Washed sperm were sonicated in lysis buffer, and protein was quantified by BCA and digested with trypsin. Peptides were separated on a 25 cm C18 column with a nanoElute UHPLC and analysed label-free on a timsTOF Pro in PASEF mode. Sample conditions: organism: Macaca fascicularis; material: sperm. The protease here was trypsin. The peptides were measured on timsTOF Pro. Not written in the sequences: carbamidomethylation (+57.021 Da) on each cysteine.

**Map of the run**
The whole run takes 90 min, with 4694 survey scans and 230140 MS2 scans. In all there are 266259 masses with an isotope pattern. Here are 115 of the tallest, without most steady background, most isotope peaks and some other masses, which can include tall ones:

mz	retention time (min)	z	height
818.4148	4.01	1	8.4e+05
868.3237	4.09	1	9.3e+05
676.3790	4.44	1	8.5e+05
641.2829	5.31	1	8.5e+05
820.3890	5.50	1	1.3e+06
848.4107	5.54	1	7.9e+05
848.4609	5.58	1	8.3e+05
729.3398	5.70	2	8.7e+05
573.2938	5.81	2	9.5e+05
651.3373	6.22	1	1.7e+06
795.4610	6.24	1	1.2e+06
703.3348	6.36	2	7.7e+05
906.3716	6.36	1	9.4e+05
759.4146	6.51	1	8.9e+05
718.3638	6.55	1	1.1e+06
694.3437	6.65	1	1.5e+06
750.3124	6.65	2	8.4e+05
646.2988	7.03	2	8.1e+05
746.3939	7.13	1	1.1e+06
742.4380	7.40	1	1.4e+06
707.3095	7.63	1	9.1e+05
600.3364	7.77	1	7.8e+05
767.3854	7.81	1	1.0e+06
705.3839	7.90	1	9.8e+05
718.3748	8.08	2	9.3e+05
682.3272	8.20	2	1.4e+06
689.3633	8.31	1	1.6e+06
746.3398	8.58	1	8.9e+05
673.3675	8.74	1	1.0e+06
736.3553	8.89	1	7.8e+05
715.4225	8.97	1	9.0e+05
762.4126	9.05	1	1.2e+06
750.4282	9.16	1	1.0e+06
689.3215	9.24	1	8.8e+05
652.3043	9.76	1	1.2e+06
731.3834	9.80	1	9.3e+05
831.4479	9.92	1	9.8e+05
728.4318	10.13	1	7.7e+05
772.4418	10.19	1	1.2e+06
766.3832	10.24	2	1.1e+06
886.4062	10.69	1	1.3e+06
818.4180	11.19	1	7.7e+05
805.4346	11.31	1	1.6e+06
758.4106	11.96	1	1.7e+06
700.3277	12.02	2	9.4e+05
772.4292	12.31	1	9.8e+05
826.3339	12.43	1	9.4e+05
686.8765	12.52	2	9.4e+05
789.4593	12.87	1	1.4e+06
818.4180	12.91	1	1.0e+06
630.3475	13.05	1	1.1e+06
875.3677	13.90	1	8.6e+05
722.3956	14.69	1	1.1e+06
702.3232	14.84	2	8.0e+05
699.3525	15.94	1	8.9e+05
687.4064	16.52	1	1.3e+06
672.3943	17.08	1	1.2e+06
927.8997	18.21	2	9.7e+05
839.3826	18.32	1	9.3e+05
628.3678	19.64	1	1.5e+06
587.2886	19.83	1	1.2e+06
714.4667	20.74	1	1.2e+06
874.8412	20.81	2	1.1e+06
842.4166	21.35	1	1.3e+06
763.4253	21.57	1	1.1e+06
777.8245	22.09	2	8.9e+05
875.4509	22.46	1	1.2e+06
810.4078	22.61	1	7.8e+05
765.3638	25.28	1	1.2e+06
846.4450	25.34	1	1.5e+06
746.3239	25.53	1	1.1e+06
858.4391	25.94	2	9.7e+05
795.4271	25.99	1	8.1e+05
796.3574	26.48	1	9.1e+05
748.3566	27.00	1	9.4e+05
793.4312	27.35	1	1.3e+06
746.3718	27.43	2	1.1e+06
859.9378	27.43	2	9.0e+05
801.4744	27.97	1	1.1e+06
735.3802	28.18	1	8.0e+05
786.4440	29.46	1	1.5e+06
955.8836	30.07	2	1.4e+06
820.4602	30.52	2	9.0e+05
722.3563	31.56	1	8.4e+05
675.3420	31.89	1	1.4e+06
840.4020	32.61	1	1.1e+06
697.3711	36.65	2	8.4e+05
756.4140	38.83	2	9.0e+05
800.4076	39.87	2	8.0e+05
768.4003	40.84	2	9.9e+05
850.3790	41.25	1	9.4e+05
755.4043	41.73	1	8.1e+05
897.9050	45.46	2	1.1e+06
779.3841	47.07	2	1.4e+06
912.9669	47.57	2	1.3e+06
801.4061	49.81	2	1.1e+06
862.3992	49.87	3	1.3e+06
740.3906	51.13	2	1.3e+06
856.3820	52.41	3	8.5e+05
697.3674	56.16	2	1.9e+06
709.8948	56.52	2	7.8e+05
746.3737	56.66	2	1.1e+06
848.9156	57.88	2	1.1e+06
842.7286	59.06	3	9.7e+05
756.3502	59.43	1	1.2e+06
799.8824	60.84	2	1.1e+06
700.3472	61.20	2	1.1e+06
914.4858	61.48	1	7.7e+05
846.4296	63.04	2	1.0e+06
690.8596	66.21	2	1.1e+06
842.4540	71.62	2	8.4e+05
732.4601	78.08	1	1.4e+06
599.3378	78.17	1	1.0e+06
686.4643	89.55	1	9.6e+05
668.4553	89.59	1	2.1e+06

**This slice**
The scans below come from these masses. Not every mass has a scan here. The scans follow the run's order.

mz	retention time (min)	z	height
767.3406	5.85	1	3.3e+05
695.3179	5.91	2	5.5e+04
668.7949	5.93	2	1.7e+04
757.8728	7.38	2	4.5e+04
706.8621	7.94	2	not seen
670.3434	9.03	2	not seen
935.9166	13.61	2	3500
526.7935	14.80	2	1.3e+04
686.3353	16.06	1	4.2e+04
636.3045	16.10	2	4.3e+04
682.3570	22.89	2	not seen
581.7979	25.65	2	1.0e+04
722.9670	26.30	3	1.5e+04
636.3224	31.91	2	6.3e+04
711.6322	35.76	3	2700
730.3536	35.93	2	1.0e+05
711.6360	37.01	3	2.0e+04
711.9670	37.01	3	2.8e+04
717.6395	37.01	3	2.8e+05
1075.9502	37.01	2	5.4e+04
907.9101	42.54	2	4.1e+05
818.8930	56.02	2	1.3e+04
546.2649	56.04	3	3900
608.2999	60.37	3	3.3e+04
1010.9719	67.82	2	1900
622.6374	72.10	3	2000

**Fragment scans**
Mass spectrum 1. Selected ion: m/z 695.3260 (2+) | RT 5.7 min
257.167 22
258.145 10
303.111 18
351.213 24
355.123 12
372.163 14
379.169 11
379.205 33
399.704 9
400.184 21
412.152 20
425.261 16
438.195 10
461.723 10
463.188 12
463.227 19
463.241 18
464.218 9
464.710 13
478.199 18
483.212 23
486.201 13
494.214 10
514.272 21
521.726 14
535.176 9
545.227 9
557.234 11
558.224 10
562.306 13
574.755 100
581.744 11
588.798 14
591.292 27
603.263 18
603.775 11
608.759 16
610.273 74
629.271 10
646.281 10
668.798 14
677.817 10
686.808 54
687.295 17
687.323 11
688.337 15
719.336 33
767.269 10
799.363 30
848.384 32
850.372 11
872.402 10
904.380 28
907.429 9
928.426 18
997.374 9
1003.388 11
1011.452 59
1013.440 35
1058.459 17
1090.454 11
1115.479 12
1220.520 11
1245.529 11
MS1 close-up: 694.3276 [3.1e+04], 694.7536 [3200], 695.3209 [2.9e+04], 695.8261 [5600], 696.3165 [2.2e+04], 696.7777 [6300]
Putative IDs:
- AVAHYEQQMGQK (confident, 99%)
Fragment ions: 463.227: y4, 591.292: y5, 719.336: y6, 848.384: y7, 1011.452: y8, 574.755: y9 2+, 610.273: y10 2+, 379.205: b4, 799.363: b7, 400.184: b7 2+, 464.218: b8 2+, 1058.459: b9, 1115.479: b10, 258.145: y2-NH3, 351.213: a4, 686.808: precursor-NH3 2+, 372.163: int. AHY, 558.224: int. HYEQ

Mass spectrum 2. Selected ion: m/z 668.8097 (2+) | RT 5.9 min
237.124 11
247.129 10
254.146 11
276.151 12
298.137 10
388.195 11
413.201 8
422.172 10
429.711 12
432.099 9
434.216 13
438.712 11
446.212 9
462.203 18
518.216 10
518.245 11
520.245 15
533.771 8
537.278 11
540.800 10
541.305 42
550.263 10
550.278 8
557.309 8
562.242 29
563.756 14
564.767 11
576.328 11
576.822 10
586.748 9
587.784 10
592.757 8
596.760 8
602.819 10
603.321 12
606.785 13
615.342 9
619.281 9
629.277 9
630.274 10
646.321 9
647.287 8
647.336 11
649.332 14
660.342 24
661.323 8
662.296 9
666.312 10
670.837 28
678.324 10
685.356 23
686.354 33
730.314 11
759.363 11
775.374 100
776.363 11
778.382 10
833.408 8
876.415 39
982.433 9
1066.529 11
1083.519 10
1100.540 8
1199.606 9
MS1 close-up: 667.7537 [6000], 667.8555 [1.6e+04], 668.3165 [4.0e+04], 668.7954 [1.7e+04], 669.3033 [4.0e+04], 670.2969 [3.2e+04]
Putative IDs:
- (pyro)-QVSYTPQHHEK (confident, 99%)
Fragment ions: 276.151: y2, 550.278: y4, 678.324: y5, 775.374: y6, 388.195: y6 2+, 876.415: y7, 438.712: y7 2+, 520.245: y8 2+, 563.756: y9 2+, 298.137: b3, 562.242: b5, 429.711: y7-H2O 2+, 586.748: b10-H2O 2+

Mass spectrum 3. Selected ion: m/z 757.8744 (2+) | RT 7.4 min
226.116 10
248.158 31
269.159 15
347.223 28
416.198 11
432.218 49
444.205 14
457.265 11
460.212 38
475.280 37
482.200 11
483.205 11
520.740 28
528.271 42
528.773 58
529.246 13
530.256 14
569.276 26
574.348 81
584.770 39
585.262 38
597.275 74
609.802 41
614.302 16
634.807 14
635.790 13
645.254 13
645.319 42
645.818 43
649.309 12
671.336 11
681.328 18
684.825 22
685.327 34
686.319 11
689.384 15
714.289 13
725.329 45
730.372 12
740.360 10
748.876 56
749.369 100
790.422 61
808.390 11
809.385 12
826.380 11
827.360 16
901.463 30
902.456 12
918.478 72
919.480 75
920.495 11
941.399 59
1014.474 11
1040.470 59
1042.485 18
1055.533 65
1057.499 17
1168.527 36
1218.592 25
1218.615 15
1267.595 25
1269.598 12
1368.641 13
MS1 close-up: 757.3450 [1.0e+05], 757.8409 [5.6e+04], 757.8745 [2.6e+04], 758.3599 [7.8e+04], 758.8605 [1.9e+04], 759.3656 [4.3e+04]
Putative IDs:
- GPAAYHQTDVQVTK (confident, 99%)
Fragment ions: 248.158: y2, 347.223: y3, 475.280: y4, 574.348: y5, 689.384: y6, 790.422: y7, 918.478: y8, 1055.533: y9, 528.271: y9 2+, 1218.615: y10, 609.802: y10 2+, 645.319: y11 2+, 226.116: b3, 460.212: b5, 597.275: b6, 725.329: b7, 826.380: b8, 941.399: b9, 1040.470: b10, 520.740: b10 2+, 1168.527: b11, 584.770: b11 2+, 1267.595: b12, 1368.641: b13, 684.825: b13 2+, 457.265: y4-H2O, 901.463: y8-NH3, 432.218: a5, 569.276: a6, 748.876: precursor-H2O 2+, 749.369: precursor-NH3 2+, 444.205: int. QTDV, 645.818: y11 2+ isotope, 685.327: b13 2+ isotope, 919.480: y8 isotope

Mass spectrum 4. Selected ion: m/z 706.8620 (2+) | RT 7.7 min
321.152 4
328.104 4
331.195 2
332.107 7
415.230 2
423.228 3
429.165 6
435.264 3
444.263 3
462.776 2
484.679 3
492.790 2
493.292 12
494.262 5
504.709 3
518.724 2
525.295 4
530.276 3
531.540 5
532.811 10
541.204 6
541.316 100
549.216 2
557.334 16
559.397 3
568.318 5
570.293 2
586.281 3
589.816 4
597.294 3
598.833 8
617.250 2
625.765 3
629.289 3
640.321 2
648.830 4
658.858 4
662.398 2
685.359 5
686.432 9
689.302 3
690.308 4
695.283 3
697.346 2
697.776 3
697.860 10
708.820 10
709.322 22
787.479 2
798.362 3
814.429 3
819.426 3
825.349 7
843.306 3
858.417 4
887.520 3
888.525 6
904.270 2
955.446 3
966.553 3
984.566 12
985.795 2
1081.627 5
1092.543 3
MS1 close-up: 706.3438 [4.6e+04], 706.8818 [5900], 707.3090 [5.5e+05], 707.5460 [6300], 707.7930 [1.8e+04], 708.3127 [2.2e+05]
Putative IDs:
- TDDPPTTKPLTAR (leaning, 65%)
Fragment ions: 557.334: y5, 887.520: y8, 444.263: y8 2+, 984.566: y9, 492.790: y9 2+, 1081.627: y10, 541.316: y10 2+, 598.833: y11 2+, 332.107: b3, 429.165: b4, 435.264: y8-H2O 2+, 966.553: y9-H2O, 532.811: y10-NH3 2+, 589.816: y11-H2O 2+, 697.860: precursor-H2O 2+, 331.195: int. TTK, 525.295: int. PPTTK

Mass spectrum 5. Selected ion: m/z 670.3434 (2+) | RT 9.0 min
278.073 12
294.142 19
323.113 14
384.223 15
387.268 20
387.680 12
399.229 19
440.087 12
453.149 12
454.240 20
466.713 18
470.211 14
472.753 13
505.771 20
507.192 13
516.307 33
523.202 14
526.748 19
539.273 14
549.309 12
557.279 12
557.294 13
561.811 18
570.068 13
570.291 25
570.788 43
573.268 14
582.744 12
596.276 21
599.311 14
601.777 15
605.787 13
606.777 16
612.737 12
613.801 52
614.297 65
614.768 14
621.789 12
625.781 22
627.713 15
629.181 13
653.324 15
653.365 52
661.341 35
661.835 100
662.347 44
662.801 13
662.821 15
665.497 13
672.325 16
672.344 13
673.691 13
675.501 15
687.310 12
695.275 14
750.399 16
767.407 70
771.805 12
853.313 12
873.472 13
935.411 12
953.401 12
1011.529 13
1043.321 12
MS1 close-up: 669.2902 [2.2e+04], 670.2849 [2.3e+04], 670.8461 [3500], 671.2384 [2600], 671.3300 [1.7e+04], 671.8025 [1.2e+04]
Putative IDs:
- LSEDKNHEVLR (confident, 99%)
Fragment ions: 387.268: y3, 516.307: y4, 653.365: y5, 767.407: y6, 505.771: y8 2+, 570.291: y9 2+, 613.801: y10 2+, 526.748: b9 2+, 935.411: b8-H2O, 661.341: precursor-H2O 2+, 661.835: precursor-NH3 2+, 614.297: y10 2+ isotope

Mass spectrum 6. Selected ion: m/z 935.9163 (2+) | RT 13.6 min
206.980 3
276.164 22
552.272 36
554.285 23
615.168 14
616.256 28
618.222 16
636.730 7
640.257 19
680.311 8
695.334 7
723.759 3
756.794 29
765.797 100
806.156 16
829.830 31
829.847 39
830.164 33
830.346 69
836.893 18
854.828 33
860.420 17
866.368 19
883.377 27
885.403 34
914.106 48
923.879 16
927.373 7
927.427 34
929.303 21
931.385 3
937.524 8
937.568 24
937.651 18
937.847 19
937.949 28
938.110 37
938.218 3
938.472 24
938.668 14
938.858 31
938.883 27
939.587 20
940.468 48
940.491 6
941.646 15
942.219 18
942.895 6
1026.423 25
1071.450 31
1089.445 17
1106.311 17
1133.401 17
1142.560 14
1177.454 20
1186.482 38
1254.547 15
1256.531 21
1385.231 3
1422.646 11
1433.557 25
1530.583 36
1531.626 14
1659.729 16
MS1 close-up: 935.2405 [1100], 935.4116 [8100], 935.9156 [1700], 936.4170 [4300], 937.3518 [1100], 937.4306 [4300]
Putative IDs:
- VIKPCSDTSESDFETR (confident, 99%)
Fragment ions: 276.164: y2, 552.272: y4, 883.377: y7, 1071.450: y9, 1186.482: y10, 1433.557: y12, 1530.583: y13, 765.797: y13 2+, 829.847: y14 2+, 756.794: y13-H2O 2+, 830.346: y14 2+ isotope

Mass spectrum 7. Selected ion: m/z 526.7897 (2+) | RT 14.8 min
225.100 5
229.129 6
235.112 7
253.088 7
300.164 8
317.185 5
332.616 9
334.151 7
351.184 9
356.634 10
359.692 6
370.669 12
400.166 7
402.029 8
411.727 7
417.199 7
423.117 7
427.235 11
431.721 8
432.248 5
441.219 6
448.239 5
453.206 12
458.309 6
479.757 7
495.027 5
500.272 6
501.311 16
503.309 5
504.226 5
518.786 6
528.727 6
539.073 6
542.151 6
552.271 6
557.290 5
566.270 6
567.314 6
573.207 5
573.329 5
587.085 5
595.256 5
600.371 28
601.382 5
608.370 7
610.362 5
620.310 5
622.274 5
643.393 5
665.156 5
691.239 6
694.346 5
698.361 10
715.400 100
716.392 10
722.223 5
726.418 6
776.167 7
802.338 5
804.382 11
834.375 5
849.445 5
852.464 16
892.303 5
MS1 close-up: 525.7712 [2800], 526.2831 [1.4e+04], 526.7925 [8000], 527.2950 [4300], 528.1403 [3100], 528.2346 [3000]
Putative IDs:
- SIHDVIAAAR (fairly confident, 90%)
Fragment ions: 317.185: y3, 501.311: y5, 600.371: y6, 715.400: y7, 852.464: y8, 453.206: b4, 552.271: b5, 229.129: y2-NH3, 300.164: y3-NH3, 359.692: b7-H2O 2+

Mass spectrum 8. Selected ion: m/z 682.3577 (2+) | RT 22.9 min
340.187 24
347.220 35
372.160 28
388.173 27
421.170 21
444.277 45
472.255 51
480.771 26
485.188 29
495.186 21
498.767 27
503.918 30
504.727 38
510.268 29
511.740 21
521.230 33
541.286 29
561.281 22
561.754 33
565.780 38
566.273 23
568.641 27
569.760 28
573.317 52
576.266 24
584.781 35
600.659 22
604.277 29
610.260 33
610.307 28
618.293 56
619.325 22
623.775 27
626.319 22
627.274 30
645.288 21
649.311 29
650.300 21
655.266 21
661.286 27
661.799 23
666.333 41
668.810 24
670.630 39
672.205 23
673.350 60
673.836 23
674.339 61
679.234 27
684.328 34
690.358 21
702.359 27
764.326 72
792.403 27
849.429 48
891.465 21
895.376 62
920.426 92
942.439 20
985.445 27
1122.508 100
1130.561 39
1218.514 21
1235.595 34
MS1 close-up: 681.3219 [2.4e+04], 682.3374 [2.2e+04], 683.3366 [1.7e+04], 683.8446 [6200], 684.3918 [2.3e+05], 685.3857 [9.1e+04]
Putative IDs:
- KLDSAFEEPLSK (fairly confident, 90%)
Fragment ions: 444.277: y4, 573.317: y5, 702.359: y6, 849.429: y7, 1122.508: y10, 1235.595: y11, 920.426: b8, 1130.561: b10, 565.780: b10 2+, 340.187: b3-NH3, 673.350: precursor-H2O 2+, 673.836: precursor-NH3 2+, 421.170: int. DSAF

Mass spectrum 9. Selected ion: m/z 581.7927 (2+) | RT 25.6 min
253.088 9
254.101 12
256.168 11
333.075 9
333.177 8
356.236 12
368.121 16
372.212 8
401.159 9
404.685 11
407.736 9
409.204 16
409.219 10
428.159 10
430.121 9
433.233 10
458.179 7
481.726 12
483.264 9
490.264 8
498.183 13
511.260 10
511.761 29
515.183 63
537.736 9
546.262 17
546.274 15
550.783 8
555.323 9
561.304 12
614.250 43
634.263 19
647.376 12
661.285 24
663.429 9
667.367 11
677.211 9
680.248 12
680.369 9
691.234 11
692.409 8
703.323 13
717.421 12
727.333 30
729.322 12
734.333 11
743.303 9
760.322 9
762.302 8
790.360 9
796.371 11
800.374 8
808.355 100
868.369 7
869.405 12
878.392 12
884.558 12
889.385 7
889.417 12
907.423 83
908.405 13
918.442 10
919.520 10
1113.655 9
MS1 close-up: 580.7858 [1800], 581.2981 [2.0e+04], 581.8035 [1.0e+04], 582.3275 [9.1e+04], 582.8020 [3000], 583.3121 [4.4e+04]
Putative IDs:
- AAIVFDHDFK (confident, 99%)
Fragment ions: 409.204: y3, 546.262: y4, 661.285: y5, 808.355: y6, 404.685: y6 2+, 907.423: y7, 546.274: y9 2+, 869.405: b8, 889.417: y7-H2O, 515.183: int. FDHD

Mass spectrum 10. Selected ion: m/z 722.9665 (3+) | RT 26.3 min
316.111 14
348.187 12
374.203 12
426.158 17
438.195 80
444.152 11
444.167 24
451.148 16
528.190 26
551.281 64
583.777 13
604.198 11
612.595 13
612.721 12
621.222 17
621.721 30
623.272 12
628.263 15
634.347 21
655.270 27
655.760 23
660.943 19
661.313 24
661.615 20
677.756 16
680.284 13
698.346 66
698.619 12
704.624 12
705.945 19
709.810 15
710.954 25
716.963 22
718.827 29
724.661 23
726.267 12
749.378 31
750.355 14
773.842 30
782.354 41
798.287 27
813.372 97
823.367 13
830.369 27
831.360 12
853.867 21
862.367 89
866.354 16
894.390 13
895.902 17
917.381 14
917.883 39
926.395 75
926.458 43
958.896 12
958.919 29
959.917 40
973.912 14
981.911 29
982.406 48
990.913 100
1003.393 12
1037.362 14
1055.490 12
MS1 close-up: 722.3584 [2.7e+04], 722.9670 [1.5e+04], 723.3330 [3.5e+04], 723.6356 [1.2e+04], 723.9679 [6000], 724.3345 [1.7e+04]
Putative IDs:
- GEEQCQDHQELDFISGM(ox)K (confident, 99%)
Fragment ions: 438.195: y4, 551.281: y5, 698.346: y6, 813.372: y7, 926.458: y8, 1055.490: y9, 782.354: y13 2+, 862.367: y14 2+, 926.395: y15 2+, 990.913: y16 2+, 660.943: y16 3+, 316.111: b3, 444.167: b4, 604.198: b5, 621.222: b10 2+, 677.756: b11 2+, 374.203: y4-CH4SO, 634.347: y6-CH4SO, 749.378: y7-CH4SO, 709.810: y12-NH3 2+, 750.355: y13-CH4SO 2+, 773.842: y13-NH3 2+, 830.369: y14-CH4SO 2+, 894.390: y15-CH4SO 2+, 917.381: y15-H2O 2+, 917.883: y15-NH3 2+, 958.919: y16-CH4SO 2+, 981.911: y16-H2O 2+, 982.406: y16-NH3 2+, 426.158: b4-H2O, 726.267: b12-H2O 2+, 716.963: precursor-H2O 3+, 348.187: int. FIS

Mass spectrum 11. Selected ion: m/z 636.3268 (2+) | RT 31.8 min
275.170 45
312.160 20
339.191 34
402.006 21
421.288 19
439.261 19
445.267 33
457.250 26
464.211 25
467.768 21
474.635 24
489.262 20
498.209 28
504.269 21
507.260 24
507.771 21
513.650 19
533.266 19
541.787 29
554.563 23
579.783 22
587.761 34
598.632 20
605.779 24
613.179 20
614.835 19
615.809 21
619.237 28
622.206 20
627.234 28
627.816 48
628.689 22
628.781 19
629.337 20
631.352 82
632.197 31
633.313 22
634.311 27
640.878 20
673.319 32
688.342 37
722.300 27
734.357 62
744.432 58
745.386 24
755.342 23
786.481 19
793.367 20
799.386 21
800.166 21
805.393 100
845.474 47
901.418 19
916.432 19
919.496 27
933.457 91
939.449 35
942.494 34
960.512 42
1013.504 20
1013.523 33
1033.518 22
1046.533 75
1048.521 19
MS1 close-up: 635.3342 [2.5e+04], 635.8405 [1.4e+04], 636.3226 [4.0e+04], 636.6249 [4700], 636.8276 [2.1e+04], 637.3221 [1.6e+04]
Putative IDs:
- PQIQATESEIR (confident, 99%)
Fragment ions: 504.269: y4, 633.313: y5, 734.357: y6, 805.393: y7, 933.457: y8, 1046.533: y9, 916.432: y8-NH3, 627.816: precursor-NH3 2+

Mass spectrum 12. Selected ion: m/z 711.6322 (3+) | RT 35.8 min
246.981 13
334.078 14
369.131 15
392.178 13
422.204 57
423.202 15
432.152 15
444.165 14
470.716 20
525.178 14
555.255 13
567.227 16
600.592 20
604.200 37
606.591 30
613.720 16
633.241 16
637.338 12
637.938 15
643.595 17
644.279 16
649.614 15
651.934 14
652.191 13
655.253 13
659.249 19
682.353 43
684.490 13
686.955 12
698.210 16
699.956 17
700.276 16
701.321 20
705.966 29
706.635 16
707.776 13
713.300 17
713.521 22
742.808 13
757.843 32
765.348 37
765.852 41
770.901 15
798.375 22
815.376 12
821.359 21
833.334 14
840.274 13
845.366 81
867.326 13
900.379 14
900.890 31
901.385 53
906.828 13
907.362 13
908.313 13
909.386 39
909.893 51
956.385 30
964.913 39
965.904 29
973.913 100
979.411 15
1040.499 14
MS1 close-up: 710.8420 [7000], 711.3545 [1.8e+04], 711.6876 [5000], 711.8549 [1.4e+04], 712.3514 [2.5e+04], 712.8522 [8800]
Putative IDs:
- GEEQCQD(-h2o)HQELDFISGMK (doubtful, 15%)
- GEEQCQDHQELD(-h2o)FISGMK (doubtful, 15%)
- GEEQCQDHQE(-h2o)LDFISGMK (doubtful, 10%)
Fragment ions (best match): 422.204: y4, 682.353: y6, 701.321: y12 2+, 765.348: y13 2+, 845.366: y14 2+, 909.386: y15 2+, 973.913: y16 2+, 649.614: y16 3+, 444.165: b4, 604.200: b5, 900.379: y15-H2O 2+, 900.890: y15-NH3 2+, 964.913: y16-H2O 2+, 705.966: precursor-NH3 3+, 765.852: y13 2+ isotope, 901.385: y15-NH3 2+ isotope, 909.893: y15 2+ isotope

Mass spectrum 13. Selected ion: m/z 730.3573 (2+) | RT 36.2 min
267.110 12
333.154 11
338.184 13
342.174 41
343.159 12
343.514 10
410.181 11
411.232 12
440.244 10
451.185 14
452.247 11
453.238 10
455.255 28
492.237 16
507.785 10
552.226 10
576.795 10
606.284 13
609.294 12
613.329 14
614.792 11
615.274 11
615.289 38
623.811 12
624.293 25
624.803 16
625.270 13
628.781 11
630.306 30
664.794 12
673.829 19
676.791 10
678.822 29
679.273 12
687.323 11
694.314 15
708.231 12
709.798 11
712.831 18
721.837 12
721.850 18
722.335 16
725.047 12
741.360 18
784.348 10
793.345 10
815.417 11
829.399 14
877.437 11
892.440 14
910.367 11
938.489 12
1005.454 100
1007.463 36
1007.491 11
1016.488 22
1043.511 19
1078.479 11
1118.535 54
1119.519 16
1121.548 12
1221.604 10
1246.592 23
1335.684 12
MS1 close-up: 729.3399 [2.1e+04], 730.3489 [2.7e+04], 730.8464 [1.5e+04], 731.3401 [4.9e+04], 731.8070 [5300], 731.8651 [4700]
Putative IDs:
- NVQILT(-h2o)DEQFDR (doubtful, 20%)
- NVQILTD(-h2o)EQFDR (doubtful, 15%)
Fragment ions (best match): 694.314: y5, 1005.454: y8, 1118.535: y9, 1246.592: y10, 623.811: y10 2+, 342.174: b3, 455.255: b4, 614.792: y10-H2O 2+, 615.289: y10-NH3 2+, 877.437: b8-H2O, 721.850: precursor-NH3 2+

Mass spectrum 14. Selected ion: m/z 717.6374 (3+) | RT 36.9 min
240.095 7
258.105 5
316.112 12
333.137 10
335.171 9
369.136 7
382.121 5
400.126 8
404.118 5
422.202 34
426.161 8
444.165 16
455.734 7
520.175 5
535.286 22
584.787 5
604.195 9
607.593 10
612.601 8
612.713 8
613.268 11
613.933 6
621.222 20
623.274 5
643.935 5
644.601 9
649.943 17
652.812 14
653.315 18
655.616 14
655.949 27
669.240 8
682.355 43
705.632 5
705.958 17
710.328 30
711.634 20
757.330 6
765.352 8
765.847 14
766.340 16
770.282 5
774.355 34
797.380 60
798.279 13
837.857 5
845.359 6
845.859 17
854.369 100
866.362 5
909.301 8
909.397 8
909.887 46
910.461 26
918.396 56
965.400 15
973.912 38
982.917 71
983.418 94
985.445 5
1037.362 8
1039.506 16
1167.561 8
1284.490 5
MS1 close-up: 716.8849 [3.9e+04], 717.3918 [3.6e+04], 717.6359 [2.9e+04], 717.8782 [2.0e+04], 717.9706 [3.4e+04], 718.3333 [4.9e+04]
Relative to scan 10, this peptide measures about 15.99 Da lighter. Recurring here: that scan's b3, b4, b5 and b10 2+. Shifted by that mass: scan 10's y4 to 422.202, y5 to 535.286, y6 to 682.355, y7 to 797.380, y8 to 910.461.
Putative IDs:
- GEEQCQDHQELDFISGMK (confident, 99%)
Fragment ions: 335.171: y3, 422.202: y4, 535.286: y5, 682.355: y6, 797.380: y7, 910.461: y8, 455.734: y8 2+, 1039.506: y9, 1167.561: y10, 652.812: y11 2+, 710.328: y12 2+, 774.355: y13 2+, 854.369: y14 2+, 918.396: y15 2+, 612.601: y15 3+, 982.917: y16 2+, 655.616: y16 3+, 316.112: b3, 444.165: b4, 604.195: b5, 621.222: b10 2+, 765.352: y13-H2O 2+, 765.847: y13-NH3 2+, 845.359: y14-H2O 2+, 845.859: y14-NH3 2+, 909.397: y15-H2O 2+, 909.887: y15-NH3 2+, 973.912: y16-H2O 2+, 426.161: b4-H2O, 612.713: b10-NH3 2+, 711.634: precursor-H2O 3+, 240.095: int. EQ-H2O, 258.105: int. EQ, 404.118: int. CQD, 653.315: y11 2+ isotope, 655.949: y16 3+ isotope, 983.418: y16 2+ isotope

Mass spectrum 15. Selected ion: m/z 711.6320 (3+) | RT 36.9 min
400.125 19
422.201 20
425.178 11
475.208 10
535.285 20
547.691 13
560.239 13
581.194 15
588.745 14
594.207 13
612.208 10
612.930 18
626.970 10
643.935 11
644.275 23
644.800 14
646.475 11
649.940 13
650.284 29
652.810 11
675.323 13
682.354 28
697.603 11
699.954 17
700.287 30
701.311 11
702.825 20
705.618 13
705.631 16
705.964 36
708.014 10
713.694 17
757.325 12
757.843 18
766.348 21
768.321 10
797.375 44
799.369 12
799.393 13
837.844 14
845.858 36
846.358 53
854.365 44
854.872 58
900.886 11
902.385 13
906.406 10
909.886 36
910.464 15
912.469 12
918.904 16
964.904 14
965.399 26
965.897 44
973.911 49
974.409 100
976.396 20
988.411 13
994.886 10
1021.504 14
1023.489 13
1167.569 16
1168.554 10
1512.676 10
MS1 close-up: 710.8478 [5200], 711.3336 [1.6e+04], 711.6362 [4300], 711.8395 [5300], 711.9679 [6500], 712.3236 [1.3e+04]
Compared with scan 14, the neutral mass is about 18.02 Da lighter. Shared peaks include scan 14's y4, y5, y6, y7, y8, y10, y11 2+ and y14 2+. Shifted by that mass, divided by the ion's charge: that scan's b10 2+ to 612.208, y16 2+ to 973.911.
Putative IDs:
- GEE(-h2o)QCQDHQELDFISGMK (leaning, 75%)
- GEEQCQD(-h2o)HQELDFISGMK (doubtful, 10%)
Fragment ions (best match): 422.201: y4, 535.285: y5, 682.354: y6, 797.375: y7, 910.464: y8, 1167.569: y10, 652.810: y11 2+, 854.365: y14 2+, 973.911: y16 2+, 547.691: b9 2+, 612.208: b10 2+, 701.311: y12-H2O 2+, 845.858: y14-NH3 2+, 909.886: y15-NH3 2+, 964.904: y16-H2O 2+, 965.399: y16-NH3 2+, 705.631: precursor-H2O 3+, 400.125: int. E(-h2o)QC, 705.964: precursor-H2O 3+ isotope, 846.358: y14-NH3 2+ isotope, 854.872: y14 2+ isotope, 965.897: y16-NH3 2+ isotope, 974.409: y16 2+ isotope

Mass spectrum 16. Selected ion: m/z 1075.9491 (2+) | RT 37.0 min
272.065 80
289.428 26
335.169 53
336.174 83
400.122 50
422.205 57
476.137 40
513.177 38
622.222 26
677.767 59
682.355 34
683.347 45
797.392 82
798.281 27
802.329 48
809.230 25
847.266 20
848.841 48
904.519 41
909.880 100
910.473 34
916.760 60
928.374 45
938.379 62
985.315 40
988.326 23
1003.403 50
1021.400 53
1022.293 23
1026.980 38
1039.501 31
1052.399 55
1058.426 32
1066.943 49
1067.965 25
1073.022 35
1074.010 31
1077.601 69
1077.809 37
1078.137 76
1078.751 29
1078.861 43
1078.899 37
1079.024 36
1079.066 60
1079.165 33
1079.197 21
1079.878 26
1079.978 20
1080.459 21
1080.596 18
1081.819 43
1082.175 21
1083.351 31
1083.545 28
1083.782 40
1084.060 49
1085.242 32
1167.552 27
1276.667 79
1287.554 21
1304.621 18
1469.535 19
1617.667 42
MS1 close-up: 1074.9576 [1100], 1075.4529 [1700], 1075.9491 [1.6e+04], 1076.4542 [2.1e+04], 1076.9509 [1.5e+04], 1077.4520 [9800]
The same neutral mass as scan 14, at another charge and at about the same time. Shared peaks include that scan's y3, y4, y6, y7, y8, y9 and y10.
Putative IDs:
- GEEQCQDHQELDFISGMK (fairly confident, 90%)
Fragment ions: 335.169: y3, 422.205: y4, 682.355: y6, 797.392: y7, 910.473: y8, 1039.501: y9, 1167.552: y10, 1304.621: y11, 677.767: b11 2+, 1469.535: b12, 909.880: y15-NH3 2+, 928.374: b16-H2O 2+, 1066.943: precursor-H2O 2+

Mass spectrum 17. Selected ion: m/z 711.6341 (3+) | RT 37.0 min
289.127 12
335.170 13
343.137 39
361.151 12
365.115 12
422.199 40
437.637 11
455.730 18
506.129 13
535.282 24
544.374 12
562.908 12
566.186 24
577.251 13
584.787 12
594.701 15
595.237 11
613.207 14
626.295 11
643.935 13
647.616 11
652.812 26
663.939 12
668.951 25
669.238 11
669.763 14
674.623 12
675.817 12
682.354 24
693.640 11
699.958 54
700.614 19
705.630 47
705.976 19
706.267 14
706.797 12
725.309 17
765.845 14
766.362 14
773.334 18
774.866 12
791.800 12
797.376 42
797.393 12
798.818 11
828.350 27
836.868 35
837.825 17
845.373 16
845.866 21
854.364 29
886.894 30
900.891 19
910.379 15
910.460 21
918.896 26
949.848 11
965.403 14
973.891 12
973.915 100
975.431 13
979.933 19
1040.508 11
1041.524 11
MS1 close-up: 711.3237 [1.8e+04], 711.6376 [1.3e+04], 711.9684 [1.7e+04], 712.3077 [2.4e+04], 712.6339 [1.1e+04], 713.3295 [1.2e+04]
Compared with scan 16, this peptide measures about 18.00 Da lighter. Shared peaks include scan 16's y3, y4, y6, y7 and y8.
Putative IDs:
- GEE(-h2o)QCQDHQELDFISGMK (tentative, 60%)
- GEEQCQD(-h2o)HQELDFISGMK (doubtful, 20%)
- GE(-h2o)EQCQDHQELDFISGMK (doubtful, 5%)
Fragment ions (best match): 335.170: y3, 422.199: y4, 535.282: y5, 682.354: y6, 797.393: y7, 910.460: y8, 455.730: y8 2+, 652.812: y11 2+, 854.364: y14 2+, 973.915: y16 2+, 765.845: y13-NH3 2+, 845.373: y14-H2O 2+, 845.866: y14-NH3 2+, 965.403: y16-NH3 2+, 705.630: precursor-H2O 3+

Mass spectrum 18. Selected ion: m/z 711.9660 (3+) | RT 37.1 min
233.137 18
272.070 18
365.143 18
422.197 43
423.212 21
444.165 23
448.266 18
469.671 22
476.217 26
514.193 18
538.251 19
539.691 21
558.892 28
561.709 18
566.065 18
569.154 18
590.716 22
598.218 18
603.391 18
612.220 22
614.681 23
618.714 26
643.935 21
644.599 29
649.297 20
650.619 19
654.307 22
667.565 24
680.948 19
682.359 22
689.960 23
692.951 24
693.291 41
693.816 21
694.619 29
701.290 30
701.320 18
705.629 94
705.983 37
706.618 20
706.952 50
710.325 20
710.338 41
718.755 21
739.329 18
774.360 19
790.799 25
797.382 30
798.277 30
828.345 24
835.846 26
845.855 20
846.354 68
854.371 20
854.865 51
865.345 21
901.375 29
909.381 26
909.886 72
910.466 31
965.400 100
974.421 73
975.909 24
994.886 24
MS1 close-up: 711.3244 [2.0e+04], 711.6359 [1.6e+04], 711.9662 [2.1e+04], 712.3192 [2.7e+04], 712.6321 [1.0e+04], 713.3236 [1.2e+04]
Putative IDs:
- GEEQ(-nh3)CQDHQELDFISGMK (doubtful, 25%)
- GEEQCQ(-nh3)DHQELDFISGMK (doubtful, 10%)
Fragment ions (best match): 682.359: y6, 797.382: y7, 910.466: y8, 710.338: y12 2+, 774.360: y13 2+, 854.371: y14 2+, 909.886: y15 2+, 974.421: y16 2+, 701.320: y12-H2O 2+, 845.855: y14-NH3 2+, 901.375: y15-NH3 2+, 965.400: y16-H2O 2+

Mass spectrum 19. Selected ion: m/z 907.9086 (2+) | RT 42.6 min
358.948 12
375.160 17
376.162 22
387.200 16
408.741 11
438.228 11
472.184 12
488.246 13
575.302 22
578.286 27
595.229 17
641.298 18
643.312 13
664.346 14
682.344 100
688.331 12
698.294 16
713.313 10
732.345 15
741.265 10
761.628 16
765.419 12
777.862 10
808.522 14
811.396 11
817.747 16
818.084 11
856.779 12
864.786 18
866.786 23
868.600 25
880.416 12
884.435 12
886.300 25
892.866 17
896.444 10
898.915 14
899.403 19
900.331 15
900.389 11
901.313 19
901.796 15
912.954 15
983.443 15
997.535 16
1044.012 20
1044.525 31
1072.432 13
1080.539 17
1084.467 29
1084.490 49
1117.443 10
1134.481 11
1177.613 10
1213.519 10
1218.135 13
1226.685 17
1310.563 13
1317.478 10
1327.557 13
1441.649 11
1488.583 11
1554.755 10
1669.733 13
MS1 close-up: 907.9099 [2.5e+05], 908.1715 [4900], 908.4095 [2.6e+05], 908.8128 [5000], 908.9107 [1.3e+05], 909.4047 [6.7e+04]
Putative IDs:
- TCLLNETGDEPFQYK (confident, 99%)
Fragment ions: 438.228: y3, 682.344: y5, 811.396: y6, 983.443: y8, 1084.490: y9, 1213.519: y10, 1327.557: y11, 375.160: b3, 488.246: b4, 713.313: b6-H2O, 899.403: precursor-NH3 2+, 387.200: int. CLL

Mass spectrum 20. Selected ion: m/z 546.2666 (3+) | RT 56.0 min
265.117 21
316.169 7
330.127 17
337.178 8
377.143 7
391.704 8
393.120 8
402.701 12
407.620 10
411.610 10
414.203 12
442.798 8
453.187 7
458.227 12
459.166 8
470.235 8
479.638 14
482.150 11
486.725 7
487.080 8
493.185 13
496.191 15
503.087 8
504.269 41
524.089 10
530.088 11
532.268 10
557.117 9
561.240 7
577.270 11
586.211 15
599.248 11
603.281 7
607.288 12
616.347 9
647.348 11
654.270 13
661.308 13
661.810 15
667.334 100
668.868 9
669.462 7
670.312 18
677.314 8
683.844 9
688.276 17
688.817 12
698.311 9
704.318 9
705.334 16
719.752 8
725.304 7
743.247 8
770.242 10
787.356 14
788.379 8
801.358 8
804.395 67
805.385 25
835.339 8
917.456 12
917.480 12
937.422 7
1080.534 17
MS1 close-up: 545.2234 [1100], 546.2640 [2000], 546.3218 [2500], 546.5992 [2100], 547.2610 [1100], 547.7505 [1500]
Putative IDs:
- NLAEEYLHYLSER (confident, 99%)
Fragment ions: 504.269: y4, 667.334: y5, 804.395: y6, 402.701: y6 2+, 917.480: y7, 1080.534: y8, 705.334: y11 2+, 787.356: y6-NH3, 532.268: y8-NH3 2+, 661.308: y10-NH3 2+, 330.127: int. AEE, 577.270: int. YLHY, 661.810: y10-NH3 2+ isotope

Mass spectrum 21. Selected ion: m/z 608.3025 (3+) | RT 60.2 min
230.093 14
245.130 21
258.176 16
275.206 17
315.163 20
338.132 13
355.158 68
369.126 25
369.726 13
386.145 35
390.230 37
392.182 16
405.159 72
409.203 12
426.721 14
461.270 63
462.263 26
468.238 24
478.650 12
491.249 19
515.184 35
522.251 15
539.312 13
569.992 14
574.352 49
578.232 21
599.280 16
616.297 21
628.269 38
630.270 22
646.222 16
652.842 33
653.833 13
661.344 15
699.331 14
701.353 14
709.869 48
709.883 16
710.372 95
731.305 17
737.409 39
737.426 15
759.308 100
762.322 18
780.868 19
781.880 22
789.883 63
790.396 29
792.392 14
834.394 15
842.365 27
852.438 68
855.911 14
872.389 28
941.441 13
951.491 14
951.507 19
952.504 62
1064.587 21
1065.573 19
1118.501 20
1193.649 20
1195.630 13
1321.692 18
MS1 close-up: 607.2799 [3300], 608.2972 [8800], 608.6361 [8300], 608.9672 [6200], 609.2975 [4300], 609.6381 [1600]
Putative IDs:
- LMCPQEIVDYIADKK (confident, 99%)
Fragment ions: 275.206: y2, 390.230: y3, 461.270: y4, 574.352: y5, 737.426: y6, 852.438: y7, 426.721: y7 2+, 951.507: y8, 1064.587: y9, 1193.649: y10, 1321.692: y11, 661.344: y11 2+, 709.883: y12 2+, 789.883: y13 2+, 245.130: b2, 405.159: b3, 630.270: b5, 759.308: b6, 872.389: b7, 258.176: y2-NH3, 652.842: y11-NH3 2+, 701.353: y12-NH3 2+, 315.163: int. ADK, 355.158: int. PQE, 386.145: int. CPQ, 468.238: int. PQEI, 491.249: int. IVDY

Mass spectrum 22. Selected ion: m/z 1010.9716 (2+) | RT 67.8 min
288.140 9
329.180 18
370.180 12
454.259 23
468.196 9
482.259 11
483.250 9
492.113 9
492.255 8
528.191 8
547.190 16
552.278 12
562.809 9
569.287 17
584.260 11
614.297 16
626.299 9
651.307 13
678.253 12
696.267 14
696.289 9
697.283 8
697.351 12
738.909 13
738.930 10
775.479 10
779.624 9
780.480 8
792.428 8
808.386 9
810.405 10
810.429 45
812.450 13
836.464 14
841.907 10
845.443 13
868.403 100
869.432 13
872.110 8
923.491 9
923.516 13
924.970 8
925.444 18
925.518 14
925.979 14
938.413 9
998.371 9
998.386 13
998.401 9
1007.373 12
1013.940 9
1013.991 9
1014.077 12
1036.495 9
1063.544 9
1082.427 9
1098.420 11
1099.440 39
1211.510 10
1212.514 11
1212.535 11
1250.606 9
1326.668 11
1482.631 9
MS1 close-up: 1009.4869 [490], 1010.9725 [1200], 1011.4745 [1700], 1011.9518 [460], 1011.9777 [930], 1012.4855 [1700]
Putative IDs:
- GDIPVSGALLTDWSDDTMK (fairly confident, 90%)
Fragment ions: 696.289: y6, 1098.420: y9, 1211.510: y10, 868.403: y16 2+, 924.970: y17 2+, 482.259: b5, 569.287: b6, 626.299: b7, 697.351: b8, 810.429: b9, 923.516: b10, 792.428: b9-H2O, 329.180: int. SGAL, 1212.514: y10 isotope

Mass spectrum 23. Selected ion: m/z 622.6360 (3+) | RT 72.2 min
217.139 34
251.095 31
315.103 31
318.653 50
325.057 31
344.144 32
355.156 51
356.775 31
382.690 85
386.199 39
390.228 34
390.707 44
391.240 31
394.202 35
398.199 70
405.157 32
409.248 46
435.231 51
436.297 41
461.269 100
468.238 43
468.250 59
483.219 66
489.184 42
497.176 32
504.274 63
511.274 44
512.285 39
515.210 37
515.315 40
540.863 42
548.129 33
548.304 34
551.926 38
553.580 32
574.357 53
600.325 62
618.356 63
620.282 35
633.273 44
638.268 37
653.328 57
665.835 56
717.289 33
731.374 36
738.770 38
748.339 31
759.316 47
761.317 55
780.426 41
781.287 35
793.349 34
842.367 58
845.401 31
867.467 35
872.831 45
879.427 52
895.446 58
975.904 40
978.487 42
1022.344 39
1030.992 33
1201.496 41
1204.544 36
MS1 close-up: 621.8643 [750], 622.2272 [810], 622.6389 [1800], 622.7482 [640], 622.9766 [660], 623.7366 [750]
Putative IDs: unassigned

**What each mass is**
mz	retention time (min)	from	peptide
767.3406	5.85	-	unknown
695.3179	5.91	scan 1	AVAHYEQQMGQK
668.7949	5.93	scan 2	(pyro)-QVSYTPQHHEK
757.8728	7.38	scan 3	GPAAYHQTDVQVTK
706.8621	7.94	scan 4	TDDPPTTKPLTAR (uncertain)
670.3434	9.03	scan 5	LSEDKNHEVLR
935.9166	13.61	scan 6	VIKPCSDTSESDFETR
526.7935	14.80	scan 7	SIHDVIAAAR
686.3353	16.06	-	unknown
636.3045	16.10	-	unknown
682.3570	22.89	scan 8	KLDSAFEEPLSK
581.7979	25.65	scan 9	AAIVFDHDFK
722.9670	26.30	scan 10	GEEQCQDHQELDFISGM(ox)K
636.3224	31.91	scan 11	PQIQATESEIR
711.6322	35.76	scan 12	GEEQCQD(-h2o)HQELDFISGMK (only a guess)
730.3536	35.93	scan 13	NVQILT(-h2o)DEQFDR (only a guess)
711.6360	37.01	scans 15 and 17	GEE(-h2o)QCQDHQELDFISGMK (site uncertain)
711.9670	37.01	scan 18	GEEQ(-nh3)CQDHQELDFISGMK (only a guess)
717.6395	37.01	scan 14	GEEQCQDHQELDFISGMK
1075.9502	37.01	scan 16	GEEQCQDHQELDFISGMK
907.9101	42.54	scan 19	TCLLNETGDEPFQYK
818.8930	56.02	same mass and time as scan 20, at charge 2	NLAEEYLHYLSER
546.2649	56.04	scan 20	NLAEEYLHYLSER
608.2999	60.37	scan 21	LMCPQEIVDYIADKK
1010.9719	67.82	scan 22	GDIPVSGALLTDWSDDTMK
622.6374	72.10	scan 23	unknown